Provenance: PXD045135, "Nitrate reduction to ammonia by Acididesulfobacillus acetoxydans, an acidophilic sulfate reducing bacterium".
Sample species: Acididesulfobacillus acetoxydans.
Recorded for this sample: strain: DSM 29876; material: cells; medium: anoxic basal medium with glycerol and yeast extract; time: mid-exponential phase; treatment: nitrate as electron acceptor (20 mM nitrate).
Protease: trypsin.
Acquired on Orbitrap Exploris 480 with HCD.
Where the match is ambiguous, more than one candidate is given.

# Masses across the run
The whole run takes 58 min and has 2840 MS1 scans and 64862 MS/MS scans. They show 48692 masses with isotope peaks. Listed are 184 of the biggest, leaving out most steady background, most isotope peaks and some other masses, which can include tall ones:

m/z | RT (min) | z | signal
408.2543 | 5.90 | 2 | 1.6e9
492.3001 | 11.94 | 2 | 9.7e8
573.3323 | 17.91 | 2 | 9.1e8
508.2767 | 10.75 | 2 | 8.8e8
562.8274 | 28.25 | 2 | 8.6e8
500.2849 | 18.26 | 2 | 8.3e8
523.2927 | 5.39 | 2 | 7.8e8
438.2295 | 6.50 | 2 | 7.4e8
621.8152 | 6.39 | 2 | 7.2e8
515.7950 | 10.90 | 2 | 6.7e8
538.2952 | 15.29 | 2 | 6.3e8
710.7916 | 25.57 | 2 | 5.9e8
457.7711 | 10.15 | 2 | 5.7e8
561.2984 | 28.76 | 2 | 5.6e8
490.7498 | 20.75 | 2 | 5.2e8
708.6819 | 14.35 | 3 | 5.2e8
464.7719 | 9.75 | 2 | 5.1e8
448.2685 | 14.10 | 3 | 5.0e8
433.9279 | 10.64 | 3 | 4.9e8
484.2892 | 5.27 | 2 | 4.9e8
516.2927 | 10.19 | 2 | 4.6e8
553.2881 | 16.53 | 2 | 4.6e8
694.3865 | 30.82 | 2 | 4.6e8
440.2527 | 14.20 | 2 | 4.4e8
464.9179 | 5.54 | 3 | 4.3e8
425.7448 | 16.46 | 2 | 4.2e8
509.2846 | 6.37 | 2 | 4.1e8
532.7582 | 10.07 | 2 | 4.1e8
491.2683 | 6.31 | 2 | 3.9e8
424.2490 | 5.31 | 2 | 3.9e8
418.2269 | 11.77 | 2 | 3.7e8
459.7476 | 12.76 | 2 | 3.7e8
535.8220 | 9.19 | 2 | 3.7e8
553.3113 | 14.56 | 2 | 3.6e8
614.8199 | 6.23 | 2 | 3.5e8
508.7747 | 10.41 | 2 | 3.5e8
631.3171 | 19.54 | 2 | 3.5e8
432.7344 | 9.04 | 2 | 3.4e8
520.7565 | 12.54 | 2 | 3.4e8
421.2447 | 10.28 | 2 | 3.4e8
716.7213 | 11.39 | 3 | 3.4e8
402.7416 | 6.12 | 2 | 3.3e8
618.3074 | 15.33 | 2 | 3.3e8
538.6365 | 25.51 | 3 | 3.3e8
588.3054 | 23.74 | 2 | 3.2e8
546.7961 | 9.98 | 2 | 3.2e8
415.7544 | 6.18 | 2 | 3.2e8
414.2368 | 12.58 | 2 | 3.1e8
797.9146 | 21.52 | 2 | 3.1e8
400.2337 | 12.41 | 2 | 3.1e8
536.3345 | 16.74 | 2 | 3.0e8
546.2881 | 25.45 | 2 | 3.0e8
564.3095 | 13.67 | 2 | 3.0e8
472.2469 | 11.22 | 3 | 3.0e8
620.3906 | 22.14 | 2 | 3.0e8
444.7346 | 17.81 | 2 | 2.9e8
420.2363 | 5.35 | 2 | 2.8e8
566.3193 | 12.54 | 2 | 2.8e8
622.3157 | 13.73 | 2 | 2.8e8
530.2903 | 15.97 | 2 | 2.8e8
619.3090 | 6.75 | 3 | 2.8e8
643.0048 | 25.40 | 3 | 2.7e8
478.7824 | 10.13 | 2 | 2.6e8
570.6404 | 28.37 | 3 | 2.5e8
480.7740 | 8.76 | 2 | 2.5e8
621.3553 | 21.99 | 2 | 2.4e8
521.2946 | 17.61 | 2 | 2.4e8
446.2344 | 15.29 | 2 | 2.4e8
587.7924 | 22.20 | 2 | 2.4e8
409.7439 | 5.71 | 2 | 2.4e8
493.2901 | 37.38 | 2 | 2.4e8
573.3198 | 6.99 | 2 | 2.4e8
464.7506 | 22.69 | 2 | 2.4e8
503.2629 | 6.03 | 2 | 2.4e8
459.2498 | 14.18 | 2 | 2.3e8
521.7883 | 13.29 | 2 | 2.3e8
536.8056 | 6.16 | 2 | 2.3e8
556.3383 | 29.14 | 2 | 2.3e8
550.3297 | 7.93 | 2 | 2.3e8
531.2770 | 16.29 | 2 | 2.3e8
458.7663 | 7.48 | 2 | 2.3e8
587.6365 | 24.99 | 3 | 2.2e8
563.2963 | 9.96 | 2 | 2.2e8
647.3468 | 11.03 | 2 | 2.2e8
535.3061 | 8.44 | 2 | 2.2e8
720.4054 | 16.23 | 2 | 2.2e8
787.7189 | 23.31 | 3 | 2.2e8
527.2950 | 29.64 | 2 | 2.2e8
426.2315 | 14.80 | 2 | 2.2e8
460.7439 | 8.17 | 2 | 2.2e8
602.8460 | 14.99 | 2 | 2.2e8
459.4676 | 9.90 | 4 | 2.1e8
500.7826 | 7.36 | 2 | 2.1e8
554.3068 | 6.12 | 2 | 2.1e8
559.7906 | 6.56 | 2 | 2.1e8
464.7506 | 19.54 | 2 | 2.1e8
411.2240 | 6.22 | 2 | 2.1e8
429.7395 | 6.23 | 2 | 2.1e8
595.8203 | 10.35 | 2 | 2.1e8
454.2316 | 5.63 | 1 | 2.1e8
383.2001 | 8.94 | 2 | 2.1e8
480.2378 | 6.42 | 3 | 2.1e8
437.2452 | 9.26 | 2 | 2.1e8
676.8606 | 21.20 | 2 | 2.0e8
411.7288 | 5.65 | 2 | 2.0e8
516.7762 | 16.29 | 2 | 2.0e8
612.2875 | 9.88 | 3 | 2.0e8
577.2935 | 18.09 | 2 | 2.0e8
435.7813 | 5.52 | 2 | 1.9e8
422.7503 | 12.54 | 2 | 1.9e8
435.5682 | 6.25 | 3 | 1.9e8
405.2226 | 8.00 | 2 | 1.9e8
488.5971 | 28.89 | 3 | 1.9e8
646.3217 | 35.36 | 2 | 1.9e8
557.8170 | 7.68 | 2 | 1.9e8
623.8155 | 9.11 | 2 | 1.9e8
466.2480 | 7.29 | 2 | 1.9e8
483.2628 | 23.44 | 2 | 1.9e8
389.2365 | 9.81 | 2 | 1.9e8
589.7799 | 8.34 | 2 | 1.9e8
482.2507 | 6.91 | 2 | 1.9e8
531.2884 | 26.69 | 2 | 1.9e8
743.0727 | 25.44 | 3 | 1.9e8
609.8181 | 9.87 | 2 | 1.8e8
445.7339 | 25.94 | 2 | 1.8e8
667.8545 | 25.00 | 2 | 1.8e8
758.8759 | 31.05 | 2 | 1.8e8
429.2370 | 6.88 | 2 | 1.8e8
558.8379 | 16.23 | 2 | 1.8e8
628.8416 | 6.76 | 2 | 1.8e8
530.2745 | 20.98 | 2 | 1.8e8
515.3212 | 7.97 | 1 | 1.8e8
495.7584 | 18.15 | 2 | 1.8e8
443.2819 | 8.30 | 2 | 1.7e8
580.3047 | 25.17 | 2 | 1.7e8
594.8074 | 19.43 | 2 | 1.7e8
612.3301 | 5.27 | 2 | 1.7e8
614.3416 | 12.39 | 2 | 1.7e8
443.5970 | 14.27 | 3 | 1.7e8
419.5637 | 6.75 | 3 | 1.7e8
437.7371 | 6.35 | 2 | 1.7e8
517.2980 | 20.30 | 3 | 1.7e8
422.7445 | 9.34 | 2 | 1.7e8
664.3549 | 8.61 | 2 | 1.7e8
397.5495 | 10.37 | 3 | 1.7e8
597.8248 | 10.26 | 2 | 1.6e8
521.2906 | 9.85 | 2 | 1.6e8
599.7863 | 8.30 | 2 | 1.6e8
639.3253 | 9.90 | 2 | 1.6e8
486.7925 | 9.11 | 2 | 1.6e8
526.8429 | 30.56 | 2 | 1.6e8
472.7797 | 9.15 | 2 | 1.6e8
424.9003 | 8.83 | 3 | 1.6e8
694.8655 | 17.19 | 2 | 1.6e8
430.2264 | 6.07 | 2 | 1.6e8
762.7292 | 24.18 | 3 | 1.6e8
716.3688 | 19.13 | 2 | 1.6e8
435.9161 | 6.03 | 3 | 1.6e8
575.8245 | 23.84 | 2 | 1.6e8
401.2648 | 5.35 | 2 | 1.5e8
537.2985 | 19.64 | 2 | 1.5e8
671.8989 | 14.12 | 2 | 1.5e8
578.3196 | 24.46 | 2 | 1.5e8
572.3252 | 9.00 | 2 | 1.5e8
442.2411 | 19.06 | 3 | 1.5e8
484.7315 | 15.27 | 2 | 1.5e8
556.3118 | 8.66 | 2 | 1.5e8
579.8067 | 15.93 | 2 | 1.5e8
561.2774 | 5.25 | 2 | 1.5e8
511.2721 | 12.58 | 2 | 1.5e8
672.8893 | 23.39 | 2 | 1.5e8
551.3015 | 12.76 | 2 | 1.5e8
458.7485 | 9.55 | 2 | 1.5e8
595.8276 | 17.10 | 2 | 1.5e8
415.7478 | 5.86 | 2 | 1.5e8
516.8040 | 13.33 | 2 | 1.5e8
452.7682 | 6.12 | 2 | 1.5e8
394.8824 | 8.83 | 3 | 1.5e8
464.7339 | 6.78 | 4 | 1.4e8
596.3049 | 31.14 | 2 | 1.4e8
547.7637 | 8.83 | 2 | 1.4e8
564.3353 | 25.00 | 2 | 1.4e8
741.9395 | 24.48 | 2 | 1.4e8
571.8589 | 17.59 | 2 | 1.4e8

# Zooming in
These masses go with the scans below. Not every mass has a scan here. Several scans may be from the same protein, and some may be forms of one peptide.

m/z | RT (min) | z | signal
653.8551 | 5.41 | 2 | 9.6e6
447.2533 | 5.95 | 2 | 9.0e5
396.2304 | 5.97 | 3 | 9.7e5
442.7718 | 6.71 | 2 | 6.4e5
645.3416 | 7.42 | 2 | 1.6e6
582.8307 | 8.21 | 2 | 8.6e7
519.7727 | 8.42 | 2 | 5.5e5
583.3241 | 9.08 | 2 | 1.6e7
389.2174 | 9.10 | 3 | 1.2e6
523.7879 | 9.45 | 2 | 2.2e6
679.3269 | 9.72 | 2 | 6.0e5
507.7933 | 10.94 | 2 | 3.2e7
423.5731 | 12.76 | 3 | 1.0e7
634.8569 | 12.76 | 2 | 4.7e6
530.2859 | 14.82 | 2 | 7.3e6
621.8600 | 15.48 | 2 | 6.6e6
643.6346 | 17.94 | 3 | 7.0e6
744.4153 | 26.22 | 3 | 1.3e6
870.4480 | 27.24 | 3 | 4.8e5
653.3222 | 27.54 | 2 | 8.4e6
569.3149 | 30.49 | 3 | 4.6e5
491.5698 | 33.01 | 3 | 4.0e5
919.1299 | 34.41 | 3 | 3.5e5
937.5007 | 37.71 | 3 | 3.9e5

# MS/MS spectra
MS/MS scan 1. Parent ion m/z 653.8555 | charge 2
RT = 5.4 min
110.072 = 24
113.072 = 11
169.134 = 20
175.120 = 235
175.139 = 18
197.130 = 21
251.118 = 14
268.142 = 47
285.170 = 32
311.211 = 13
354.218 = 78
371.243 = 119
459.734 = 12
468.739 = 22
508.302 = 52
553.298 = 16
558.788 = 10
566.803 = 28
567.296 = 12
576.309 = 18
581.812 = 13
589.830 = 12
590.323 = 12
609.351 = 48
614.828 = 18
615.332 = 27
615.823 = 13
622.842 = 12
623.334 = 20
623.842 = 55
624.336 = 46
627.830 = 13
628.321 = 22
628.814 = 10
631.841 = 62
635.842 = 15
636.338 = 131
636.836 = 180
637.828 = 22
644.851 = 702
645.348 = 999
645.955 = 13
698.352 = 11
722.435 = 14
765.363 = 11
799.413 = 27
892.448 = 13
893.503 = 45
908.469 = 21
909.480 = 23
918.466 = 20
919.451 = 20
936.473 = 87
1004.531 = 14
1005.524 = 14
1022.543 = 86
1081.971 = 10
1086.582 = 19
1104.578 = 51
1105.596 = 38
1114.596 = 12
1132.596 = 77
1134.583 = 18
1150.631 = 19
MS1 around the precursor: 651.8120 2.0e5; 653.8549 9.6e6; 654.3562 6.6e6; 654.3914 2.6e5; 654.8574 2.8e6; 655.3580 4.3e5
Matched peaks: 175.120 (y1), 371.243 (y3), 508.302 (y4), 609.351 (y5), 722.435 (y6), 893.503 (y8), 1022.543 (y9), 589.830 (y10++), 285.170 (b2), 799.413 (b7), 936.473 (b8), 468.739 (b8++), 1132.596 (b10), 566.803 (b10++), 354.218 (y3-NH3), 1004.531 (y9-H2O), 1005.524 (y9-NH3), 268.142 (b2-NH3), 918.466 (b8-H2O), 919.451 (b8-NH3), 459.734 (b8-H2O++), 1114.596 (b10-H2O), 644.851 (p-H2O++), 645.348 (p-NH3++), 169.134 (internal-PV-CO), 197.130 (internal-PV), 110.072 (H immonium)
Candidate: QREGNITHPVR
Confidence: 99%
Other candidates: none found
From: Uncharacterized protein (DEACI_2468, A0A8S0W8F2)

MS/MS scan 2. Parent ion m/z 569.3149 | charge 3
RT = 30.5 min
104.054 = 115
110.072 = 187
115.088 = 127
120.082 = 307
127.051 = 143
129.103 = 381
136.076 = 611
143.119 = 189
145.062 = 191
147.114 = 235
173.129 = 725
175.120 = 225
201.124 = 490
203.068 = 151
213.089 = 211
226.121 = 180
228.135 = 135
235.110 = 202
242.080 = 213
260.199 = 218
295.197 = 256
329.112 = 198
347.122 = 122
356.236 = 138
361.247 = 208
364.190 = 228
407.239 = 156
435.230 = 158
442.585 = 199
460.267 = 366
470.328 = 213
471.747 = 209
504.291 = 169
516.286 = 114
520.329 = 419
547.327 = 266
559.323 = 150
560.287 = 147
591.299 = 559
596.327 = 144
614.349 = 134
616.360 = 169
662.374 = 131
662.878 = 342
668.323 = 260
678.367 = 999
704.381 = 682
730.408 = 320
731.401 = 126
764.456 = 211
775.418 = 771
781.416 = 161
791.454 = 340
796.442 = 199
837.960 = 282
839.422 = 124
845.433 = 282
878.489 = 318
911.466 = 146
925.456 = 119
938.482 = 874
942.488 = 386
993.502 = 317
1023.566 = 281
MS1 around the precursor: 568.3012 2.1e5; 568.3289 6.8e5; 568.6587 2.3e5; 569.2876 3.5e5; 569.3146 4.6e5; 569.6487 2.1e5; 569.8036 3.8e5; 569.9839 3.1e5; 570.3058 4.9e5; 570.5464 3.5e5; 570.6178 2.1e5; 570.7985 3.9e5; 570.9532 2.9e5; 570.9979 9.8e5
Matched peaks: 175.120 (y1), 460.267 (y3), 616.360 (y5), 730.408 (y6), 845.433 (y7), 942.488 (y8), 471.747 (y8++), 407.239 (b4), 520.329 (b5), 764.456 (b7), 925.456 (y8-NH3), 110.072 (H immonium), 120.082 (F immonium)
Candidate: LVHGIPFPDNGVWVR
Confidence: 99%
Other candidates: none found
From: Propeptide PepSY amd peptidase M4 (DEACI_1129, A0A8S0XAY7)
Likely co-fragmented peptide: GSDSIMWTLK [z=2] - 145.062 (b2), 147.114 (y1), 260.199 (y2), 347.122 (b4), 361.247 (y3), 547.327 (y4), 678.367 (y5), 791.454 (y6), 878.489 (y7)

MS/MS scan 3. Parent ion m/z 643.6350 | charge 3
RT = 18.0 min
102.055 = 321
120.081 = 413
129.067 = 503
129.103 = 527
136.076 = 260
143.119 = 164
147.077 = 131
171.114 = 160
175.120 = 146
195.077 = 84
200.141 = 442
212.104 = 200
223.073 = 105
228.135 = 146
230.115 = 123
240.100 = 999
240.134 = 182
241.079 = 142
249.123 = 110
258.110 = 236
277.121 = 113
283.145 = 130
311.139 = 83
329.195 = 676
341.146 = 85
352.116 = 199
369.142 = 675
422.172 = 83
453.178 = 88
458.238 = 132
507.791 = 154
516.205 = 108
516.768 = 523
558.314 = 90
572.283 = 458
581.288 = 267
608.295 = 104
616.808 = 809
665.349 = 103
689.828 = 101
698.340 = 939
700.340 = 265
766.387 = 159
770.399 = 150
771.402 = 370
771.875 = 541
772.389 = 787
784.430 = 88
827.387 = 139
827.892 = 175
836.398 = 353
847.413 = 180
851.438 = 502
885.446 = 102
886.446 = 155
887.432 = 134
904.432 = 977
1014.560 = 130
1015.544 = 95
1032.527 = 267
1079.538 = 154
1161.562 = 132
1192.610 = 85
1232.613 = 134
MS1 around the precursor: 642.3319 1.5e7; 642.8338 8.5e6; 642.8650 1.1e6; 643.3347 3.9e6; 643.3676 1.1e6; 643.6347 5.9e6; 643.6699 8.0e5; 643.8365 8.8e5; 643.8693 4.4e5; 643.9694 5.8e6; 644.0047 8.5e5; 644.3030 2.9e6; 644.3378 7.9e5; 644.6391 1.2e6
Matched peaks: 175.120 (y1), 329.195 (y3), 458.238 (y4), 572.283 (y5), 700.340 (y6), 847.413 (y7), 904.432 (y8), 1032.527 (y9), 516.768 (y9++), 1161.562 (y10), 581.288 (y10++), 1232.613 (y11), 616.808 (y11++), 698.340 (y12++), 771.875 (y13++), 836.398 (y14++), 258.110 (b2), 608.295 (y11-NH3++), 689.828 (y12-NH3++), 827.387 (y14-H2O++), 240.100 (b2-H2O), 369.142 (b3-H2O), 102.055 (a1), 230.115 (a2), 249.123 (internal-EF-CO), 277.121 (internal-EF), 283.145 (internal-FY-CO), 311.139 (internal-FY), 341.146 (internal-NEP), 120.081 (F immonium), 136.076 (Y immonium), 827.892 (y14-H2O++ isotope)
Candidate: EQEFYAEKGFQNEPGR
Confidence: 99%
Other candidates: none found
From: CxxC-x17-CxxC domain protein (DEACI_1344, A0A8S0XBB4)

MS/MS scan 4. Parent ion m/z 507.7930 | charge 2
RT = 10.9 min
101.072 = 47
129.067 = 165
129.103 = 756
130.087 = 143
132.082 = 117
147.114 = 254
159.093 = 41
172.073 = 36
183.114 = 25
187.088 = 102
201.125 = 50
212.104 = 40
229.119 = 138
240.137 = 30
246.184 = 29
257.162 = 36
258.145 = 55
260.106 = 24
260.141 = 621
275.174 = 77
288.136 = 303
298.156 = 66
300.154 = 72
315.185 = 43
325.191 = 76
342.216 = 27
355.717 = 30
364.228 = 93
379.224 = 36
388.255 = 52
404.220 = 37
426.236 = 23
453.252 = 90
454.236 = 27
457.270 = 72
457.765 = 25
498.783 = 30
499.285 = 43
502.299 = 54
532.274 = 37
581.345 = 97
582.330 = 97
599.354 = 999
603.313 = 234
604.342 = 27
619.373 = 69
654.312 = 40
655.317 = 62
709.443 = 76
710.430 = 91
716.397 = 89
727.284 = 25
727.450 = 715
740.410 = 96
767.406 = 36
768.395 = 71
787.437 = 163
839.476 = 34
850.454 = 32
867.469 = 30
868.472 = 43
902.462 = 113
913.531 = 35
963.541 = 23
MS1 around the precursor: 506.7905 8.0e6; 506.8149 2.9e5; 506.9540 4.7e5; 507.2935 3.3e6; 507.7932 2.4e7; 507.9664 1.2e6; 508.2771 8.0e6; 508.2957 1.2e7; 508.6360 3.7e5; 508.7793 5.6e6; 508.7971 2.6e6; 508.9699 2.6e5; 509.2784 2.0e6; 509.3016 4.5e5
Matched peaks: 147.114 (y1), 275.174 (y2), 388.255 (y3), 502.299 (y4), 599.354 (y5), 727.450 (y6), 364.228 (y6++), 913.531 (y7), 457.270 (y7++), 288.136 (b2), 740.410 (b6), 868.472 (b7), 129.103 (y1-H2O), 130.087 (y1-NH3), 257.162 (y2-H2O), 258.145 (y2-NH3), 582.330 (y5-NH3), 710.430 (y6-NH3), 355.717 (y6-NH3++), 850.454 (b7-H2O), 260.141 (a2), 498.783 (p-H2O++), 499.285 (p-NH3++), 212.104 (internal-PN), 315.185 (internal-WK), 325.191 (internal-PNL), 101.072 (Q immonium), 159.093 (W immonium)
Candidate: TWKPNLQK
Confidence: 99%
Other candidates: none found
From: Large ribosomal subunit protein bL28 (rpmB, A0A8S0Y022)
Likely co-fragmented peptide: LDALAQEGAK [z=2] - 229.119 (b2), 300.154 (b3), 532.274 (y5), 603.313 (y6), 716.397 (y7), 787.437 (y8), 902.462 (y9)

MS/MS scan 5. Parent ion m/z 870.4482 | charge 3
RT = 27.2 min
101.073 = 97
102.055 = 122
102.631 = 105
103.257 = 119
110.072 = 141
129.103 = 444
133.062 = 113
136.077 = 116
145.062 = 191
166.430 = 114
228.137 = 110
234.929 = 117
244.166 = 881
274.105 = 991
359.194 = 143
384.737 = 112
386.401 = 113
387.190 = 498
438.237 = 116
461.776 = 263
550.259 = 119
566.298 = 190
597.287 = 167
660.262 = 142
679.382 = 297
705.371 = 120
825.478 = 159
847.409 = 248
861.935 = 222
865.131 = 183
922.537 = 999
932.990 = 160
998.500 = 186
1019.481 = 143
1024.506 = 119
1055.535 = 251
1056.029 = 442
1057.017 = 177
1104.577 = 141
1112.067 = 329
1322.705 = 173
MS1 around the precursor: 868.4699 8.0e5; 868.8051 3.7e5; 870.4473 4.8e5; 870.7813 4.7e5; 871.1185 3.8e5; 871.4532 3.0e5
Matched peaks: 244.166 (y2), 384.737 (y7++), 825.478 (y8), 922.537 (y9), 461.776 (y9++), 1322.705 (y13), 932.990 (y17++), 998.500 (y18++), 1055.535 (y19++), 1112.067 (y20++), 145.062 (b2), 274.105 (b3), 387.190 (b4), 129.103 (y1-H2O), 597.287 (b6-NH3), 359.194 (a4), 228.137 (internal-LN), 438.237 (internal-PGPSV), 566.298 (internal-PGPSVQ), 101.073 (Q immonium), 102.055 (E immonium), 1056.029 (y19++ isotope)
Candidate: SGEILNMNNWKGTNQPGPSVQIPK
Confidence: 90%
Other candidates: none found
From: Propeptide PepSY amd peptidase M4 (DEACI_1129, A0A8S0XAY7)

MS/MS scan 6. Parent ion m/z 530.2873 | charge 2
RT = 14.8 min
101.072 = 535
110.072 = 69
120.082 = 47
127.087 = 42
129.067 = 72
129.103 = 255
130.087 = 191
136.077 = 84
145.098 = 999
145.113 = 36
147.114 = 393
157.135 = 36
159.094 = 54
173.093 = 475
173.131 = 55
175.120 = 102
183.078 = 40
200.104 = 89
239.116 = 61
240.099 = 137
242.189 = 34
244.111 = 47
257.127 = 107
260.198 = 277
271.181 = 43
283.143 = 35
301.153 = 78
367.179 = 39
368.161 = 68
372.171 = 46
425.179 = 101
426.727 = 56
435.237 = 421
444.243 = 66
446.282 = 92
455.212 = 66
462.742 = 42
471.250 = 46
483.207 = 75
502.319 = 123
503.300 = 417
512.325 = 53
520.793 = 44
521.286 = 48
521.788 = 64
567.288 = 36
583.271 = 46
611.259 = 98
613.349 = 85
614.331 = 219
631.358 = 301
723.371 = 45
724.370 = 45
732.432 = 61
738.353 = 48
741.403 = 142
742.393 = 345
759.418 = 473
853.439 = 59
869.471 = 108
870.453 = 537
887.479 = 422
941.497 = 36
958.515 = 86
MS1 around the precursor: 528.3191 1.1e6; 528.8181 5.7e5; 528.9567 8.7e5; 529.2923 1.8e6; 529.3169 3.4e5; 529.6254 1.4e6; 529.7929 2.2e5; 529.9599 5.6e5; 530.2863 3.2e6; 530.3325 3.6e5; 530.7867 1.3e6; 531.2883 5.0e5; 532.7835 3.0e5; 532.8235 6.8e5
Matched peaks: 147.114 (y1), 260.198 (y2), 446.282 (y3), 503.300 (y4), 631.358 (y5), 759.418 (y6), 887.479 (y7), 444.243 (y7++), 958.515 (y8), 173.093 (b2), 301.153 (b3), 129.103 (y1-H2O), 130.087 (y1-NH3), 242.189 (y2-H2O), 614.331 (y5-NH3), 742.393 (y6-NH3), 870.453 (y7-NH3), 941.497 (y8-NH3), 471.250 (y8-NH3++), 283.143 (b3-H2O), 145.098 (a2), 200.104 (internal-AQ), 244.111 (internal-GW), 257.127 (internal-QQ), 372.171 (internal-QGW), 101.072 (Q immonium), 159.094 (W immonium)
Candidate: TAQQQGWLK
Confidence: 99%
Other candidates: none found
From: Propeptide PepSY amd peptidase M4 (DEACI_1129, A0A8S0XAY7)

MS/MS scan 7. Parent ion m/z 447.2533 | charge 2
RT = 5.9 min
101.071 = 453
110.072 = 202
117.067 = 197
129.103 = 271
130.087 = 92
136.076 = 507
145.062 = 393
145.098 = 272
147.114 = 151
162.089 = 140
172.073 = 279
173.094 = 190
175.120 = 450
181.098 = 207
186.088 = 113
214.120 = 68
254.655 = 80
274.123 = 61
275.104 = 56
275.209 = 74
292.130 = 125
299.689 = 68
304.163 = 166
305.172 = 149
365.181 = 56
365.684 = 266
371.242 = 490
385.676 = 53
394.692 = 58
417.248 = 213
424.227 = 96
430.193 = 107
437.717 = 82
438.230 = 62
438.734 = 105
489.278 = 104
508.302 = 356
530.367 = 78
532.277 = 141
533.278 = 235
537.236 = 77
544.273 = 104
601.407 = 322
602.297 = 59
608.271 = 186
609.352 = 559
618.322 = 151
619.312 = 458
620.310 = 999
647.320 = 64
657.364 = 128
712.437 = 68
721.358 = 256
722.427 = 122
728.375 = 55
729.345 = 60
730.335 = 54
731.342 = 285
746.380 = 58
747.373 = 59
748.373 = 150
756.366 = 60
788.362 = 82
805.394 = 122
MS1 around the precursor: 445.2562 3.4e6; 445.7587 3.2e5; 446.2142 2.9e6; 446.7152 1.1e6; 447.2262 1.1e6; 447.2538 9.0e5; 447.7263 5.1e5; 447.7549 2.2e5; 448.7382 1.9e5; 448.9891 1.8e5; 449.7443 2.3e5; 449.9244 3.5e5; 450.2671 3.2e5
Against scan 1, this peptide measures about 413.20 Da lighter. The peaks in common include that scan's y1, y3, y4, y5 and y6.
Matched peaks: 175.120 (y1), 371.242 (y3), 508.302 (y4), 254.655 (y4++), 609.352 (y5), 722.427 (y6), 172.073 (b2), 110.072 (H immonium)
Candidate: GNITHPVR
Confidence: 99%
Other candidates: none found
From: Uncharacterized protein (DEACI_2468, A0A8S0W8F2)

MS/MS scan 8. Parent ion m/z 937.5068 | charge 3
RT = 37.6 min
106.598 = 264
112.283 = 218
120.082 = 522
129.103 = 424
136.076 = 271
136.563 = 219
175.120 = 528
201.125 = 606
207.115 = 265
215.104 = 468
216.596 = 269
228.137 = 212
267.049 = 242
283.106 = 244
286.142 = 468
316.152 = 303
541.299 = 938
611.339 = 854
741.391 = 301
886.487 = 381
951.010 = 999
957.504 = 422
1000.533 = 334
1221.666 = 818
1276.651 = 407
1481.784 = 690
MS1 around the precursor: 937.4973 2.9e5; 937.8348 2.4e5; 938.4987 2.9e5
Matched peaks: 175.120 (y1), 1221.666 (y12), 611.339 (y12++), 1481.784 (y14), 741.391 (y14++), 215.104 (b2), 286.142 (b3), 201.125 (internal-VT), 228.137 (internal-NL), 120.082 (F immonium), 136.076 (Y immonium)
Candidate: VDAVTGELLGFNLPYPGPGEGKPVIDR
Confidence: 60%
Other candidates: none found
From: Propeptide PepSY amd peptidase M4 (DEACI_1129, A0A8S0XAY7), if the peptide is right

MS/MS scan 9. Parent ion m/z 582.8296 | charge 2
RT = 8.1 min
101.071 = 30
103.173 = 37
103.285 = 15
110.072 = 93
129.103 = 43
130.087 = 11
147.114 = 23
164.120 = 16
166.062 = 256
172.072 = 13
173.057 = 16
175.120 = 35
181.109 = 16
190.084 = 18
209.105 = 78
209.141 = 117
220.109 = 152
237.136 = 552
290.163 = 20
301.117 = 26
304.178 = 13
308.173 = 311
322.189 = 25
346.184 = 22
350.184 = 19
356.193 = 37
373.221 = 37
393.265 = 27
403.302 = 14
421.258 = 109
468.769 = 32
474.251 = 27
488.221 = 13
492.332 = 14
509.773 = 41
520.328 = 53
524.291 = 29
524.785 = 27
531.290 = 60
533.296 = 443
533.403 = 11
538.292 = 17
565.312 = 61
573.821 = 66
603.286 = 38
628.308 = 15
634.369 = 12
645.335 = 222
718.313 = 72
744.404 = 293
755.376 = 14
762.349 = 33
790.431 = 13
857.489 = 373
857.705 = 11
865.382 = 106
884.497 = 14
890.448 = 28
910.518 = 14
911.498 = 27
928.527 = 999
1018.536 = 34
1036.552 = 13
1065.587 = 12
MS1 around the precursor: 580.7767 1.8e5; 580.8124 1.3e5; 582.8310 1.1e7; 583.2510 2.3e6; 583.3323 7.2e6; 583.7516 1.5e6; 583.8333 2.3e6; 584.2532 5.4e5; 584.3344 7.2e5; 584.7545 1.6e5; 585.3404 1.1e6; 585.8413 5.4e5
Matched peaks: 175.120 (y1), 373.221 (y3), 531.290 (y5), 645.335 (y6), 744.404 (y7), 857.489 (y8), 928.527 (y9), 1065.587 (y10), 533.296 (y10++), 237.136 (b2), 308.173 (b3), 421.258 (b4), 520.328 (b5), 634.369 (b6), 356.193 (y3-NH3), 628.308 (y6-NH3), 910.518 (y9-H2O), 911.498 (y9-NH3), 524.291 (y10-H2O++), 524.785 (y10-NH3++), 290.163 (b3-H2O), 209.141 (a2), 393.265 (a4), 492.332 (a5), 573.821 (p-H2O++), 172.072 (internal-NG), 181.109 (internal-HA-CO), 209.105 (internal-HA), 322.189 (internal-HAL), 110.072 (H immonium)
Candidate: VHALVNGTPTR
Confidence: 99%
Other candidates: none found
From: Large ribosomal subunit protein bL28 (rpmB, A0A8S0Y022)
Likely co-fragmented peptide: DGQFDEQGNR [z=2] - 173.057 (b2), 301.117 (b3), 346.184 (y3), 603.286 (y5), 718.313 (y6), 865.382 (y7)

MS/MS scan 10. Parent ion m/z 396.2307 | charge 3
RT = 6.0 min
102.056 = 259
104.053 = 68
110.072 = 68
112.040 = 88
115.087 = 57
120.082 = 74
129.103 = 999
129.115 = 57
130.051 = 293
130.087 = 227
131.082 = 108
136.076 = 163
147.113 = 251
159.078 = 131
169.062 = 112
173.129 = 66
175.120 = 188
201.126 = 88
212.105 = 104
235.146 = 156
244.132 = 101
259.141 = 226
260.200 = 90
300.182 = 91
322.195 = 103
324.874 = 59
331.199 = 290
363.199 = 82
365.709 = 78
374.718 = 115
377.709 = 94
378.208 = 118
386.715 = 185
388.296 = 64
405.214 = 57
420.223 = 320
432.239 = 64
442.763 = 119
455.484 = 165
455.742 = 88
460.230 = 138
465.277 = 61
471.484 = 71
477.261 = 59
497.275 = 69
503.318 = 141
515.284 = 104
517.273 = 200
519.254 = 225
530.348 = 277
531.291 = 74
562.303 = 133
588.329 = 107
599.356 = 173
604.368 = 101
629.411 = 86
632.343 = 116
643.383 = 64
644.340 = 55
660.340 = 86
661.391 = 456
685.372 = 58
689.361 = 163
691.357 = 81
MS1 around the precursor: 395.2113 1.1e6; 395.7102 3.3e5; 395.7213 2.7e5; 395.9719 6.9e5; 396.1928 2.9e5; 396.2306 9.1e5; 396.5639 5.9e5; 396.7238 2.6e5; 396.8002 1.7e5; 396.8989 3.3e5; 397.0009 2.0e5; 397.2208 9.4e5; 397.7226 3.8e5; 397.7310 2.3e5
Matched peaks: none
Candidate: no peptide assigned

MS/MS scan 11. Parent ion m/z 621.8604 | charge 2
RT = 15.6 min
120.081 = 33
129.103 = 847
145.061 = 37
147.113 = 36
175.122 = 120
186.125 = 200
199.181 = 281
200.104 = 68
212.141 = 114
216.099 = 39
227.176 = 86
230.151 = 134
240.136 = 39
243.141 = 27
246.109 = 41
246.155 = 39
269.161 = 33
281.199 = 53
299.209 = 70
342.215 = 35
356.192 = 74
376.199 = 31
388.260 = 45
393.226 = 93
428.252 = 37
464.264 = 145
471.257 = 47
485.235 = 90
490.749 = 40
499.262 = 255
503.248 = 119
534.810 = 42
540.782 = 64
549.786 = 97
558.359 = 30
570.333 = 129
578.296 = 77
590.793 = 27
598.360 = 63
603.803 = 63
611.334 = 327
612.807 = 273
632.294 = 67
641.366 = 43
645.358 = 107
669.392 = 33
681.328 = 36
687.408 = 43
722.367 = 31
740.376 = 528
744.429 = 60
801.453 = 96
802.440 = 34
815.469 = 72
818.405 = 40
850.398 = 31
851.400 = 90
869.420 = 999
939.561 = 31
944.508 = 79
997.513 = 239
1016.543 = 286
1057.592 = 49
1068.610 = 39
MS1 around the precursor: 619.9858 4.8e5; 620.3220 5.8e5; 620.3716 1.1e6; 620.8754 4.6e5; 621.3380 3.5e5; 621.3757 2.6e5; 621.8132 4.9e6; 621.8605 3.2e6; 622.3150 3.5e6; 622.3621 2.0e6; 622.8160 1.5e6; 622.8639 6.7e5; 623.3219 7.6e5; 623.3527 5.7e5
Matched peaks: 147.113 (y1), 388.260 (y4), 558.359 (y6), 687.408 (y7), 801.453 (y8), 1016.543 (y10), 227.176 (b2), 129.103 (y1-H2O), 669.392 (y7-H2O), 199.181 (a2)
Candidate: LISQNEAVAAVK
Confidence: 90%
Other candidates: none found
From: Propeptide PepSY amd peptidase M4 (DEACI_1129, A0A8S0XAY7)
Likely co-fragmented peptide: GKIEAVGGKVEVG [z=2] - 186.125 (b2), 299.209 (b3), 428.252 (b4), 598.360 (b6), 645.358 (y7), 744.429 (y8), 815.469 (y9), 939.561 (b10), 944.508 (y10), 1057.592 (y11), 1068.610 (b11)

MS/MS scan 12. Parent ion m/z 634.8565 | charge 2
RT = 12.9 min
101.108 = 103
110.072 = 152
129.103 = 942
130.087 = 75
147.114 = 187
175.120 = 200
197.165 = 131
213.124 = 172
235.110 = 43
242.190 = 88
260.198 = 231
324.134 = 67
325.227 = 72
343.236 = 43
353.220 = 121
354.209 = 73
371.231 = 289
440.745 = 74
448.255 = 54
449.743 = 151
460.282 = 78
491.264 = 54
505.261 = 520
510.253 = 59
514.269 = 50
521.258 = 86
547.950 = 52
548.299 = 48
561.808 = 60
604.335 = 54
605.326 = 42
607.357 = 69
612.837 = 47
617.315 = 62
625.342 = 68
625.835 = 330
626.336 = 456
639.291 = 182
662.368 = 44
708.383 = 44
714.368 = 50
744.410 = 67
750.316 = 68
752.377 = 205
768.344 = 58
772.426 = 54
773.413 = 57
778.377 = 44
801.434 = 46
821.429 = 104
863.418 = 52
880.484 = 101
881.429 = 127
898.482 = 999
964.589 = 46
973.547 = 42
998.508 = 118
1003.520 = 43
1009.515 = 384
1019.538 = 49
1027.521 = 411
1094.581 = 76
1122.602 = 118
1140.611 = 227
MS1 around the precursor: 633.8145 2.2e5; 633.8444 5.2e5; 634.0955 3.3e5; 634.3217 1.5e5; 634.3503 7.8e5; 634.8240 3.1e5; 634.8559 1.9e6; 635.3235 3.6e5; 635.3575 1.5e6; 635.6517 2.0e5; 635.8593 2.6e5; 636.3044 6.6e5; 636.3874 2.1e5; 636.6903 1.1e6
Matched peaks: 147.114 (y1), 260.198 (y2), 460.282 (y4), 607.357 (y5), 744.410 (y6), 801.434 (y7), 898.482 (y8), 449.743 (y8++), 1027.521 (y9), 514.269 (y9++), 1140.611 (y10), 242.190 (b2), 371.231 (b3), 662.368 (b6), 880.484 (b8), 440.745 (b8++), 1009.515 (b9), 505.261 (b9++), 1122.602 (b10), 561.808 (b10++), 129.103 (y1-H2O), 130.087 (y1-NH3), 353.220 (b3-H2O), 354.209 (b3-NH3), 101.108 (a1), 343.236 (a3), 626.336 (p-NH3++), 510.253 (internal-PGHFA), 639.291 (internal-PGHFAE), 110.072 (H immonium)
Candidate: KIEPGHFAEIK
Confidence: 99%
Other candidates: none found
From: Propeptide PepSY amd peptidase M4 (DEACI_1129, A0A8S0XAY7)

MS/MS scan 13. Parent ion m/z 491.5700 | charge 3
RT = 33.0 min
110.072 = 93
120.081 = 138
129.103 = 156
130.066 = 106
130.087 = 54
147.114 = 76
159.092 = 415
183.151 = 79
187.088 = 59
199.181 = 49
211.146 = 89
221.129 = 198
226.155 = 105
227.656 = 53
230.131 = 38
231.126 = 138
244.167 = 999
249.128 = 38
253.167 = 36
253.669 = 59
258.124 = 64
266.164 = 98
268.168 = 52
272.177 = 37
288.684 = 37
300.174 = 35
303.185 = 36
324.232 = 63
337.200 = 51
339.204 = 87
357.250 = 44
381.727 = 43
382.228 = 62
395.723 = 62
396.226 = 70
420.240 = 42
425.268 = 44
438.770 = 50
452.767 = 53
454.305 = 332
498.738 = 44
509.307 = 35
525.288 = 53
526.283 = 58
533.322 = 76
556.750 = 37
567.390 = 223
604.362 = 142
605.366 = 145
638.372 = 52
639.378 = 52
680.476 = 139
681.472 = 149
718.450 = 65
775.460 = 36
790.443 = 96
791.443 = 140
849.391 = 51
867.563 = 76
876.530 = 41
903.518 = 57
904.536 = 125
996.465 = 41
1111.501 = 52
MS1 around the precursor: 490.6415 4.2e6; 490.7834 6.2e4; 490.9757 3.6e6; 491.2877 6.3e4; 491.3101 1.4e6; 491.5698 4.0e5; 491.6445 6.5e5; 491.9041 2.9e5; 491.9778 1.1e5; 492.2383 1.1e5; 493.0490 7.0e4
Matched peaks: 147.114 (y1), 849.391 (y6), 996.465 (y7), 498.738 (y7++), 1111.501 (y8), 249.128 (b2), 129.103 (y1-H2O), 130.087 (y1-NH3), 221.129 (a2), 110.072 (H immonium), 120.081 (F immonium), 159.092 (W immonium)
Candidate: TFLDFSEHYWK
Confidence: 99%
Other candidates: none found
From: Uncharacterized protein (DEACI_2468, A0A8S0W8F2)
Likely co-fragmented peptide: KHPGIAWLLPIPK [z=3] - 244.167 (y2), 266.164 (b2), 420.240 (b4), 454.305 (y4), 533.322 (b5), 567.390 (y5), 604.362 (b6), 680.476 (y6), 790.443 (b7)

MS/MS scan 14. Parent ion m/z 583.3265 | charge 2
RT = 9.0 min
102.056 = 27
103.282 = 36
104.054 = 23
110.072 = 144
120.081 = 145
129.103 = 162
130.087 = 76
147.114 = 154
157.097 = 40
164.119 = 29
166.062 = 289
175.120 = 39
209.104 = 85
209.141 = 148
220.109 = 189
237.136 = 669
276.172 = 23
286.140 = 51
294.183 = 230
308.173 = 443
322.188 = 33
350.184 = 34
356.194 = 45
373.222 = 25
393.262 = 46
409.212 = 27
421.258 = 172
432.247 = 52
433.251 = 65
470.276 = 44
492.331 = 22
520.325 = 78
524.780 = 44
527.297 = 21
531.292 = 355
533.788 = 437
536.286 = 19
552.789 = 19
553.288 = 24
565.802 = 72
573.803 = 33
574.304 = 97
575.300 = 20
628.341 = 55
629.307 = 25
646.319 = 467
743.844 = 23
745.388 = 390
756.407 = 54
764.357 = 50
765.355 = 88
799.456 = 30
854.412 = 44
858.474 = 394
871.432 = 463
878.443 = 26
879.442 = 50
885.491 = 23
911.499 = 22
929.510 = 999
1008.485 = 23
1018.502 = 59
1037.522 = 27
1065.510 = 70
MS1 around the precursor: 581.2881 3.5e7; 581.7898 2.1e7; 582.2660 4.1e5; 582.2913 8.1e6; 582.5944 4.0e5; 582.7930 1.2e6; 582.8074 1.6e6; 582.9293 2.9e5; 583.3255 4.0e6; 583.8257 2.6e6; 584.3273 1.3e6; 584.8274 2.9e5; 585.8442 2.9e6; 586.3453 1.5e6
Relative to scan 9, the neutral mass is about 0.99 Da heavier. Recurring here: that scan's b2, b3, b4, b5, y1, y3 and y5. Moved by the same mass, divided by the ion's charge: that scan's y6 to 646.319, y7 to 745.388, y8 to 858.474, y9 to 929.510, y10++ to 533.788.
Matched peaks: 175.120 (y1), 373.222 (y3), 531.292 (y5), 646.319 (y6), 745.388 (y7), 858.474 (y8), 929.510 (y9), 533.788 (y10++), 237.136 (b2), 308.173 (b3), 421.258 (b4), 520.325 (b5), 356.194 (y3-NH3), 911.499 (y9-H2O), 524.780 (y10-H2O++), 209.141 (a2), 393.262 (a4), 492.331 (a5), 209.104 (internal-HA), 322.188 (internal-HAL), 110.072 (H immonium)
Candidate: VHALVN(+0.98)GTPTR
Confidence: 99%
Other candidates: none found
From: Large ribosomal subunit protein bL28 (rpmB, A0A8S0Y022)

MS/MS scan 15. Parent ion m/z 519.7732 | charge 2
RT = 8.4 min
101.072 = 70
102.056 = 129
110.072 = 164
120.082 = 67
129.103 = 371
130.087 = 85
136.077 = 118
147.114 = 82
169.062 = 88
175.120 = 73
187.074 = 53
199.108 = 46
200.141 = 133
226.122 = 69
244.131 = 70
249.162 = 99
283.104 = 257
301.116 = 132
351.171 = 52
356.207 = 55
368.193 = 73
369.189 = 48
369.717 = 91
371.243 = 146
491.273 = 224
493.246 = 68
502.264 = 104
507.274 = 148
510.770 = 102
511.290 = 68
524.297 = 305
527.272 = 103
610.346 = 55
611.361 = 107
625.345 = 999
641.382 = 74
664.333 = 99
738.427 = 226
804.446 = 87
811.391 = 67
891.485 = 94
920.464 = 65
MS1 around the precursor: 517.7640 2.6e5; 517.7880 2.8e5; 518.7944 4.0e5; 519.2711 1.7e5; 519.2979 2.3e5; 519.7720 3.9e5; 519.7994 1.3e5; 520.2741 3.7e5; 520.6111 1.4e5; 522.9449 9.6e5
Relative to scan 1, this peptide measures about 268.16 Da lighter. Recurring here: that scan's y1 and y3. Moved by the same mass: that scan's y8 to 625.345 (y5 here).
Matched peaks: 175.120 (y1), 371.243 (y3), 524.297 (y4), 625.345 (y5), 738.427 (y6), 369.717 (y6++), 187.074 (b2), 301.116 (b3), 507.274 (y4-NH3), 891.485 (y8-H2O), 169.062 (b2-H2O), 283.104 (b3-H2O), 102.056 (a1), 510.770 (p-H2O++), 368.193 (internal-ITH(+15.99)), 110.072 (H immonium)
Candidate: EGNITH(+15.99)PVR
Confidence: 75%
Other candidates: none found
From: Uncharacterized protein (DEACI_2468, A0A8S0W8F2), if the peptide is right

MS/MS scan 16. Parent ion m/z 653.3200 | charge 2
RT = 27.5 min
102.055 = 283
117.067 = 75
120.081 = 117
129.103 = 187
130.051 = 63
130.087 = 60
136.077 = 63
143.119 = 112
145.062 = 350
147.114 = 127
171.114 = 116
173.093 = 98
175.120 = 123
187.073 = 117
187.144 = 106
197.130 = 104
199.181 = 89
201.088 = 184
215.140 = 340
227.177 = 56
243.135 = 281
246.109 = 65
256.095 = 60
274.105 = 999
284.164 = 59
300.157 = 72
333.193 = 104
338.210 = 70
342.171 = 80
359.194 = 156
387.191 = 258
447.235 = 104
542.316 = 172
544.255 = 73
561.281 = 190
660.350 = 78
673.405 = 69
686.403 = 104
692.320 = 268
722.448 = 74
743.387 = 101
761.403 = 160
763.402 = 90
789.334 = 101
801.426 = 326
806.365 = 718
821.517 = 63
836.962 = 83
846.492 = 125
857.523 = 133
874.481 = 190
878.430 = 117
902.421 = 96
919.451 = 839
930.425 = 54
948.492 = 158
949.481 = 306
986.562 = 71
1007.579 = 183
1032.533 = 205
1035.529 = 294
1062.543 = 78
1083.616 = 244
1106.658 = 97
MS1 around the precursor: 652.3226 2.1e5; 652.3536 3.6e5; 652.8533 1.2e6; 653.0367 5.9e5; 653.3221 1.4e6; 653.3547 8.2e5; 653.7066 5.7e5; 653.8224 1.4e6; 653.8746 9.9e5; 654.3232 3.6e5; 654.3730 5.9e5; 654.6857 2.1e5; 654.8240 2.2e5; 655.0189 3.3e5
Against scan 5, the neutral mass is about 1303.70 Da lighter. Recurring here: that scan's b2, b3 and b4.
Matched peaks: 147.114 (y1), 333.193 (y2), 447.235 (y3), 561.281 (y4), 692.320 (y5), 806.365 (y6), 919.451 (y7), 1032.533 (y8), 145.062 (b2), 274.105 (b3), 387.191 (b4), 129.103 (y1-H2O), 130.087 (y1-NH3), 544.255 (y4-NH3), 789.334 (y6-NH3), 902.421 (y7-NH3), 256.095 (b3-H2O), 117.067 (a2), 246.109 (a3), 359.194 (a4), 187.073 (internal-GE), 199.181 (internal-IL-CO), 215.140 (internal-EI-CO), 227.177 (internal-IL), 243.135 (internal-EI), 300.157 (internal-GEI), 102.055 (E immonium)
Candidate: SGEILNMNNWK
Confidence: 99%
Other candidates: none found
From: Propeptide PepSY amd peptidase M4 (DEACI_1129, A0A8S0XAY7)
Likely co-fragmented peptide: RFVAGETLPEALEQIKR [z=3] - 175.120 (y1), 660.350 (b6), 673.405 (y5), 761.403 (b7), 857.523 (y7), 874.481 (b8), 986.562 (y8), 1083.616 (y9)

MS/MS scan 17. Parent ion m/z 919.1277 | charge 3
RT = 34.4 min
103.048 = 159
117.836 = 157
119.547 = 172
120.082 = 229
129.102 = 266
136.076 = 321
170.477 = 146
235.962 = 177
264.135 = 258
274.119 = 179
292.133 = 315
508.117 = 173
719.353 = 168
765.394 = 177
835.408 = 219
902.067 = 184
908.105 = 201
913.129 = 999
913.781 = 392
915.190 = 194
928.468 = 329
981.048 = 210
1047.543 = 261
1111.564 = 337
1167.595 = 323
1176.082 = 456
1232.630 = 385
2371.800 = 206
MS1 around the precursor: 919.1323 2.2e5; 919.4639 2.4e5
Matched peaks: 765.394 (y8), 928.468 (y9), 1111.564 (y20++), 1176.082 (y21++), 1232.630 (y22++), 292.133 (b2), 129.102 (y1-H2O), 274.119 (b2-H2O), 264.135 (a2), 913.129 (p-H2O+++), 120.082 (F immonium), 136.076 (Y immonium)
Candidate: QYIEEN(+0.98)WLRPDAPTIYGFNSGVGK
Confidence: 55%
Other candidates: none found
From: Fumarase/histidase, N-terminal (DEACI_1139, A0A8S0XAZ0), if the peptide is right

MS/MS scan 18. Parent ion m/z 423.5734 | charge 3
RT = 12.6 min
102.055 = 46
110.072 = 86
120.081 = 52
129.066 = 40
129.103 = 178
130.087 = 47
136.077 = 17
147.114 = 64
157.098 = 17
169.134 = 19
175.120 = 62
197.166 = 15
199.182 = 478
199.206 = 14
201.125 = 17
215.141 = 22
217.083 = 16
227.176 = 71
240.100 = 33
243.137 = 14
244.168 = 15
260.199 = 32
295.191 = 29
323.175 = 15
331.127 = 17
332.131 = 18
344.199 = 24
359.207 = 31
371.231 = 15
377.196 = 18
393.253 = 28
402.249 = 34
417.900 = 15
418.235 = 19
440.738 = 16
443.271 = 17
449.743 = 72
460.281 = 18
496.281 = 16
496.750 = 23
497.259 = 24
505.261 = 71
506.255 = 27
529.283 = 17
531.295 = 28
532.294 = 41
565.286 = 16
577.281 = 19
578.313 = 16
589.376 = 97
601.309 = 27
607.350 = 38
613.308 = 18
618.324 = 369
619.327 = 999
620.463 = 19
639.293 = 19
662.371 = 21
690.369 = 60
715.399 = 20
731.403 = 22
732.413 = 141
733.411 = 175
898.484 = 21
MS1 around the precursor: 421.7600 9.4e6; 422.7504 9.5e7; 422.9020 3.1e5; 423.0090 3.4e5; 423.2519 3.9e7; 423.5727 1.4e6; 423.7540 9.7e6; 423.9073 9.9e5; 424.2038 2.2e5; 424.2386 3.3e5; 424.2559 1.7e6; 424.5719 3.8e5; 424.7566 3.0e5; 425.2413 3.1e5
Same neutral mass as scan 12, at another charge and at about the same time. Recurring here: scan 12's b8++, b9++, y1, y2, y4, y5, y8 and y8++.
Matched peaks: 147.114 (y1), 260.199 (y2), 460.281 (y4), 607.350 (y5), 898.484 (y8), 449.743 (y8++), 371.231 (b3), 662.371 (b6), 440.738 (b8++), 505.261 (b9++), 129.103 (y1-H2O), 130.087 (y1-NH3), 323.175 (b6-NH3++), 496.750 (b9-NH3++), 417.900 (p-NH3+++), 102.055 (E immonium), 110.072 (H immonium), 120.081 (F immonium), 418.235 (p-NH3+++ isotope)
Candidate: KIEPGHFAEIK
Confidence: 90%
Other candidates: none found
From: Propeptide PepSY amd peptidase M4 (DEACI_1129, A0A8S0XAY7)

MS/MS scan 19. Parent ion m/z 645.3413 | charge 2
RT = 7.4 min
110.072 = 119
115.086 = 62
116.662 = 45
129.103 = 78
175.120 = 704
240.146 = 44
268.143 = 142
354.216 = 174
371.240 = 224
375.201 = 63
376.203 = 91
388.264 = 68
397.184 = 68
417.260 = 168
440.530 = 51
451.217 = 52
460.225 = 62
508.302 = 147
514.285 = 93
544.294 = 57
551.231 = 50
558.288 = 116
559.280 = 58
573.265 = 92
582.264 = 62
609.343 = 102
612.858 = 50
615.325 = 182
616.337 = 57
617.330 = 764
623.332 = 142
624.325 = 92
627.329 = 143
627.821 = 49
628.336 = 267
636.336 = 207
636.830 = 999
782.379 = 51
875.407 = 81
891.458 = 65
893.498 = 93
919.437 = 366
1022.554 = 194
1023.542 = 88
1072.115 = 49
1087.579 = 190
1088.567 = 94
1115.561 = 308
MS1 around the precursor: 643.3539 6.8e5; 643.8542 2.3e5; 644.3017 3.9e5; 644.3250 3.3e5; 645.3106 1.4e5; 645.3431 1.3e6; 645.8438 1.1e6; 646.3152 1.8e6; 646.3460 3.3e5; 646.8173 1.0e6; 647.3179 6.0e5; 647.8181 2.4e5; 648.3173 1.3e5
Compared with scan 1, the neutral mass is about 17.03 Da lighter. The peaks in common include that scan's y1, y3, y4, y5, y8 and y9. Moved by the same mass, divided by the ion's charge: scan 1's b2 to 268.143, b7 to 782.379, b8 to 919.437, b8++ to 460.225, b10 to 1115.561.
Matched peaks: 175.120 (y1), 371.240 (y3), 508.302 (y4), 609.343 (y5), 893.498 (y8), 1022.554 (y9), 268.143 (b2), 397.184 (b3), 782.379 (b7), 919.437 (b8), 460.225 (b8++), 1115.561 (b10), 558.288 (b10++), 354.216 (y3-NH3), 551.231 (b5-NH3), 451.217 (b8-H2O++), 240.146 (a2), 636.336 (p-H2O++), 636.830 (p-NH3++), 110.072 (H immonium)
Candidate: (-17.03)-QREGNITHPVR
Confidence: 99%
Other candidates: none found
From: Uncharacterized protein (DEACI_2468, A0A8S0W8F2)

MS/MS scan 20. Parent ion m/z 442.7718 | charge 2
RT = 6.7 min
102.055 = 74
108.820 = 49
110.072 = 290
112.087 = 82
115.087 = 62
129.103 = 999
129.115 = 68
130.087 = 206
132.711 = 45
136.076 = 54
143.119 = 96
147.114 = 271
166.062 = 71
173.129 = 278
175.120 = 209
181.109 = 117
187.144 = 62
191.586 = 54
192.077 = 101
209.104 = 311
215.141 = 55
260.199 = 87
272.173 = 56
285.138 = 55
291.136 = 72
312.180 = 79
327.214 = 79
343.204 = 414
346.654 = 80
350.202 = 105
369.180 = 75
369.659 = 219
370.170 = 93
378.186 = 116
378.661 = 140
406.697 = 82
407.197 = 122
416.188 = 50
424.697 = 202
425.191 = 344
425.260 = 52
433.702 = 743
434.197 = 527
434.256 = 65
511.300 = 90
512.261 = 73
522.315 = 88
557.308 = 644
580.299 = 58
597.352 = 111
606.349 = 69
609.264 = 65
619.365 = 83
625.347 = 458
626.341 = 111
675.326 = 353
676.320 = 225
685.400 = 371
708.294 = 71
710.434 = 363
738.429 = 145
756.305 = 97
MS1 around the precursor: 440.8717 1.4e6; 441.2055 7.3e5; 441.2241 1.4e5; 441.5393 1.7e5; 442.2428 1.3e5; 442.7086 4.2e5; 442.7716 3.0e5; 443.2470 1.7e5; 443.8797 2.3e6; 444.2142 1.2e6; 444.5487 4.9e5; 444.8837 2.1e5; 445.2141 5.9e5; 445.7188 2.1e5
Matched peaks: 147.114 (y1), 260.199 (y2), 327.214 (b3), 511.300 (b5), 625.347 (b6), 738.429 (b7), 129.103 (y1-H2O), 130.087 (y1-NH3), 143.119 (a2), 597.352 (a6), 710.434 (a7), 434.256 (p-NH3++), 112.087 (R-NH3 immonium), 129.115 (R immonium)
Candidate: GLRPSNLK
Confidence: 90%
Other candidates: none found
From: Natural resistance-associated macrophage protein (DEACI_1006, A0A8S0VW48)

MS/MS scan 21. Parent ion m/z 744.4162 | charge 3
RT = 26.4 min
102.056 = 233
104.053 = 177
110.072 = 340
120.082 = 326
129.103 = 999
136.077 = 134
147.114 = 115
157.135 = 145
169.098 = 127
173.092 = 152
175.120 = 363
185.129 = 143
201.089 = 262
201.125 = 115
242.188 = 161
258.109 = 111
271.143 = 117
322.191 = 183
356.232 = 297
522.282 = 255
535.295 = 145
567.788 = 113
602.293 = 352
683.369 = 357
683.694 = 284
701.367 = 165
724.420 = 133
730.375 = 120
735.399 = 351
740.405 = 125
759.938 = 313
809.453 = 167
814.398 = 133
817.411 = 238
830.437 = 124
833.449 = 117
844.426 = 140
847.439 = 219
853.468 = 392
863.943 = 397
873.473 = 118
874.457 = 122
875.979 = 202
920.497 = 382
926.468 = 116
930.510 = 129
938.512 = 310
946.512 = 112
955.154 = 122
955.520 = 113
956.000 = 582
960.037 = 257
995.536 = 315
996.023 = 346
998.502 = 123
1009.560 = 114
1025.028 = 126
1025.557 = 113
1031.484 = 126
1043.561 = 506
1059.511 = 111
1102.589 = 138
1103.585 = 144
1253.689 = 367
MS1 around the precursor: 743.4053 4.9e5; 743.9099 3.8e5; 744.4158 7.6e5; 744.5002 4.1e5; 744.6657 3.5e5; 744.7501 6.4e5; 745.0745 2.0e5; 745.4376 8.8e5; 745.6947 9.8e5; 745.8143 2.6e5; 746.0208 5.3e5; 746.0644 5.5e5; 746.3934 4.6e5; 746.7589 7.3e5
Matched peaks: 147.114 (y1), 847.439 (y7), 946.512 (y8), 1043.561 (y9), 522.282 (y9++), 1253.689 (y11), 938.512 (y16++), 995.536 (y17++), 242.188 (b2), 356.232 (b3), 129.103 (y1-H2O), 1025.557 (y9-H2O), 920.497 (b16-NH3++), 102.056 (E immonium), 120.082 (F immonium), 136.077 (Y immonium)
Candidate: LKNPYFSKPIPVGWQTEVK
Confidence: 90%
Other candidates: none found
From: Stage IV sporulation protein B (DEACI_2526, A0A8S0XC70)

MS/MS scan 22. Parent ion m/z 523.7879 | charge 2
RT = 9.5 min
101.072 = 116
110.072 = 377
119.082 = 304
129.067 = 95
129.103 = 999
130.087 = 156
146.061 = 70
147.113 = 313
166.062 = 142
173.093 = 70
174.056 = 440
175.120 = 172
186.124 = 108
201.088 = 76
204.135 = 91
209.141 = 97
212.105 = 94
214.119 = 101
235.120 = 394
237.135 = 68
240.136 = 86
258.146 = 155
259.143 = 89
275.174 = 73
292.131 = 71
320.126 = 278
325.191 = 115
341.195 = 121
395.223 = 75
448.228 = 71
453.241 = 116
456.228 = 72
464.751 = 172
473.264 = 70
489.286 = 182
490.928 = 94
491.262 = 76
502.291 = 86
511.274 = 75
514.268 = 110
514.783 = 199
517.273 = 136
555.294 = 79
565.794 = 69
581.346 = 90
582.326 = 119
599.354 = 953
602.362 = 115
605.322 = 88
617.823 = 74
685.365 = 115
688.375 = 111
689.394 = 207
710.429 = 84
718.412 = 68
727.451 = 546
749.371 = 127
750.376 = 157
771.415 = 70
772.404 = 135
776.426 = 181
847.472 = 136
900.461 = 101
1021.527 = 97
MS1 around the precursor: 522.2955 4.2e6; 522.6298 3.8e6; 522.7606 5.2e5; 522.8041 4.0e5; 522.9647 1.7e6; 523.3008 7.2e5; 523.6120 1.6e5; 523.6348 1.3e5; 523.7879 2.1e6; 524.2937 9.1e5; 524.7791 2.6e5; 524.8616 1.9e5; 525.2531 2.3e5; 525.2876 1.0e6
Against scan 4, the neutral mass is about 31.99 Da heavier. Shared peaks include scan 4's y1, y2, y5 and y6. Moved by the same mass, divided by the ion's charge: that scan's b2 to 320.126, b6 to 772.404, b7 to 900.461, y7++ to 473.264.
Matched peaks: 147.113 (y1), 275.174 (y2), 599.354 (y5), 727.451 (y6), 473.264 (y7++), 320.126 (b2), 772.404 (b6), 900.461 (b7), 129.103 (y1-H2O), 130.087 (y1-NH3), 258.146 (y2-NH3), 582.326 (y5-NH3), 710.429 (y6-NH3), 464.751 (y7-NH3++), 292.131 (a2), 514.783 (p-H2O++), 325.191 (internal-PNL), 101.072 (Q immonium)
Candidate: TW(+31.99)KPNLQK
Confidence: 90%
Other candidates: none found
From: Large ribosomal subunit protein bL28 (rpmB, A0A8S0Y022)

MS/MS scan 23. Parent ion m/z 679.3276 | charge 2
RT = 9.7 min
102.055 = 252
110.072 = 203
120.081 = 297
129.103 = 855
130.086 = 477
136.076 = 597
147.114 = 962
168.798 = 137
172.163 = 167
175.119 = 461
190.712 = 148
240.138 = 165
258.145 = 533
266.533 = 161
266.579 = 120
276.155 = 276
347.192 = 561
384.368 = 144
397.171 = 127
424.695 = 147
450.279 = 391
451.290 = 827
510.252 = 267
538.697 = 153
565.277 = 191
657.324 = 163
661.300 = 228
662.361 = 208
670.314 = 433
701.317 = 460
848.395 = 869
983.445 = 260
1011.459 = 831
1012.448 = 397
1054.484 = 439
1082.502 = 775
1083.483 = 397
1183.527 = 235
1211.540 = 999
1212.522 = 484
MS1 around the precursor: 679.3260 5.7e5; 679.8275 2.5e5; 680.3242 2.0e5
Matched peaks: 147.114 (y1), 276.155 (y2), 347.192 (y3), 510.252 (y4), 657.324 (y5), 701.317 (b6), 848.395 (b7), 424.695 (b7++), 1011.459 (b8), 1082.502 (b9), 1211.540 (b10), 129.103 (y1-H2O), 130.086 (y1-NH3), 258.145 (y2-H2O), 670.314 (p-H2O++), 102.055 (E immonium), 120.081 (F immonium), 136.076 (Y immonium)
Candidate: SAREQEFYAEK
Confidence: 99%
Other candidates: none found
From: CxxC-x17-CxxC domain protein (DEACI_1344, A0A8S0XBB4)

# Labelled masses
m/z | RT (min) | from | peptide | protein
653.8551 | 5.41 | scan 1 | QREGNITHPVR | Uncharacterized protein (A0A8S0W8F2)
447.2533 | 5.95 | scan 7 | GNITHPVR | Uncharacterized protein (A0A8S0W8F2)
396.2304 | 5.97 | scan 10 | not assigned | -
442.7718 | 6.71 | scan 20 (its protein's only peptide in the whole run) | GLRPSNLK | Natural resistance-associated macrophage protein (A0A8S0VW48) (rests on one peptide)
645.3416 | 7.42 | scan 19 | (-17.03)-QREGNITHPVR | Uncharacterized protein (A0A8S0W8F2)
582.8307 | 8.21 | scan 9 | VHALVNGTPTR | rpmB
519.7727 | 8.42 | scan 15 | EGNITH(+15.99)PVR (uncertain) | Uncharacterized protein (A0A8S0W8F2), if the peptide is right
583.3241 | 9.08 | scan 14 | VHALVN(+0.98)GTPTR | rpmB
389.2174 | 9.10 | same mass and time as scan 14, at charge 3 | VHALVN(+0.98)GTPTR | rpmB
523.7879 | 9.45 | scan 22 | TW(+31.99)KPNLQK | rpmB
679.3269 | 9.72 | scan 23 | SAREQEFYAEK | CxxC-x17-CxxC domain protein (A0A8S0XBB4)
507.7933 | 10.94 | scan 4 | TWKPNLQK | rpmB
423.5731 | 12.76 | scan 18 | KIEPGHFAEIK | Propeptide PepSY amd peptidase M4 (A0A8S0XAY7)
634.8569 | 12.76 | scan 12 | KIEPGHFAEIK | Propeptide PepSY amd peptidase M4 (A0A8S0XAY7)
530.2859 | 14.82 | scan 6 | TAQQQGWLK | Propeptide PepSY amd peptidase M4 (A0A8S0XAY7)
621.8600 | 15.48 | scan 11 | LISQNEAVAAVK | Propeptide PepSY amd peptidase M4 (A0A8S0XAY7)
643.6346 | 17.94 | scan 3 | EQEFYAEKGFQNEPGR | CxxC-x17-CxxC domain protein (A0A8S0XBB4)
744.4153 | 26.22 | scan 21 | LKNPYFSKPIPVGWQTEVK | Stage IV sporulation protein B (A0A8S0XC70)
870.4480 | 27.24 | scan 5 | SGEILNMNNWKGTNQPGPSVQIPK | Propeptide PepSY amd peptidase M4 (A0A8S0XAY7)
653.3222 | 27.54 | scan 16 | SGEILNMNNWK | Propeptide PepSY amd peptidase M4 (A0A8S0XAY7)
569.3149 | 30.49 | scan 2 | LVHGIPFPDNGVWVR | Propeptide PepSY amd peptidase M4 (A0A8S0XAY7)
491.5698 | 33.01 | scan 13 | TFLDFSEHYWK | Uncharacterized protein (A0A8S0W8F2)
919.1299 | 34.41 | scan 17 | QYIEEN(+0.98)WLRPDAPTIYGFNSGVGK (uncertain) | Fumarase/histidase, N-terminal (A0A8S0XAZ0), if the peptide is right
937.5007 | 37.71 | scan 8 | VDAVTGELLGFNLPYPGPGEGKPVIDR (uncertain) | Propeptide PepSY amd peptidase M4 (A0A8S0XAY7), if the peptide is right

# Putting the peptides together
- Scans 1, 7, 13 and 19: 3 peptides of Uncharacterized protein (DEACI_2468, A0A8S0W8F2). These scans cover residues 110-131 of its 239 residues. Scan 15 may belong here too.
- Scans 2, 5, 6, 11, 12, 16 and 18: 6 peptides of Propeptide PepSY amd peptidase M4 (DEACI_1129, A0A8S0XAY7). These scans cover residues 121-144, 196-210, 342-353, 442-452 and 663-671 of its 762 residues. Scan 8 may belong here too.
- Scans 3 and 23: 2 peptides of CxxC-x17-CxxC domain protein (DEACI_1344, A0A8S0XBB4). These scans cover residues 19-37 of its 100 residues.
- Scans 4, 9, 14 and 22: 2 peptides of Large ribosomal subunit protein bL28 (rpmB, A0A8S0Y022). These scans cover residues 28-46 of its 63 residues.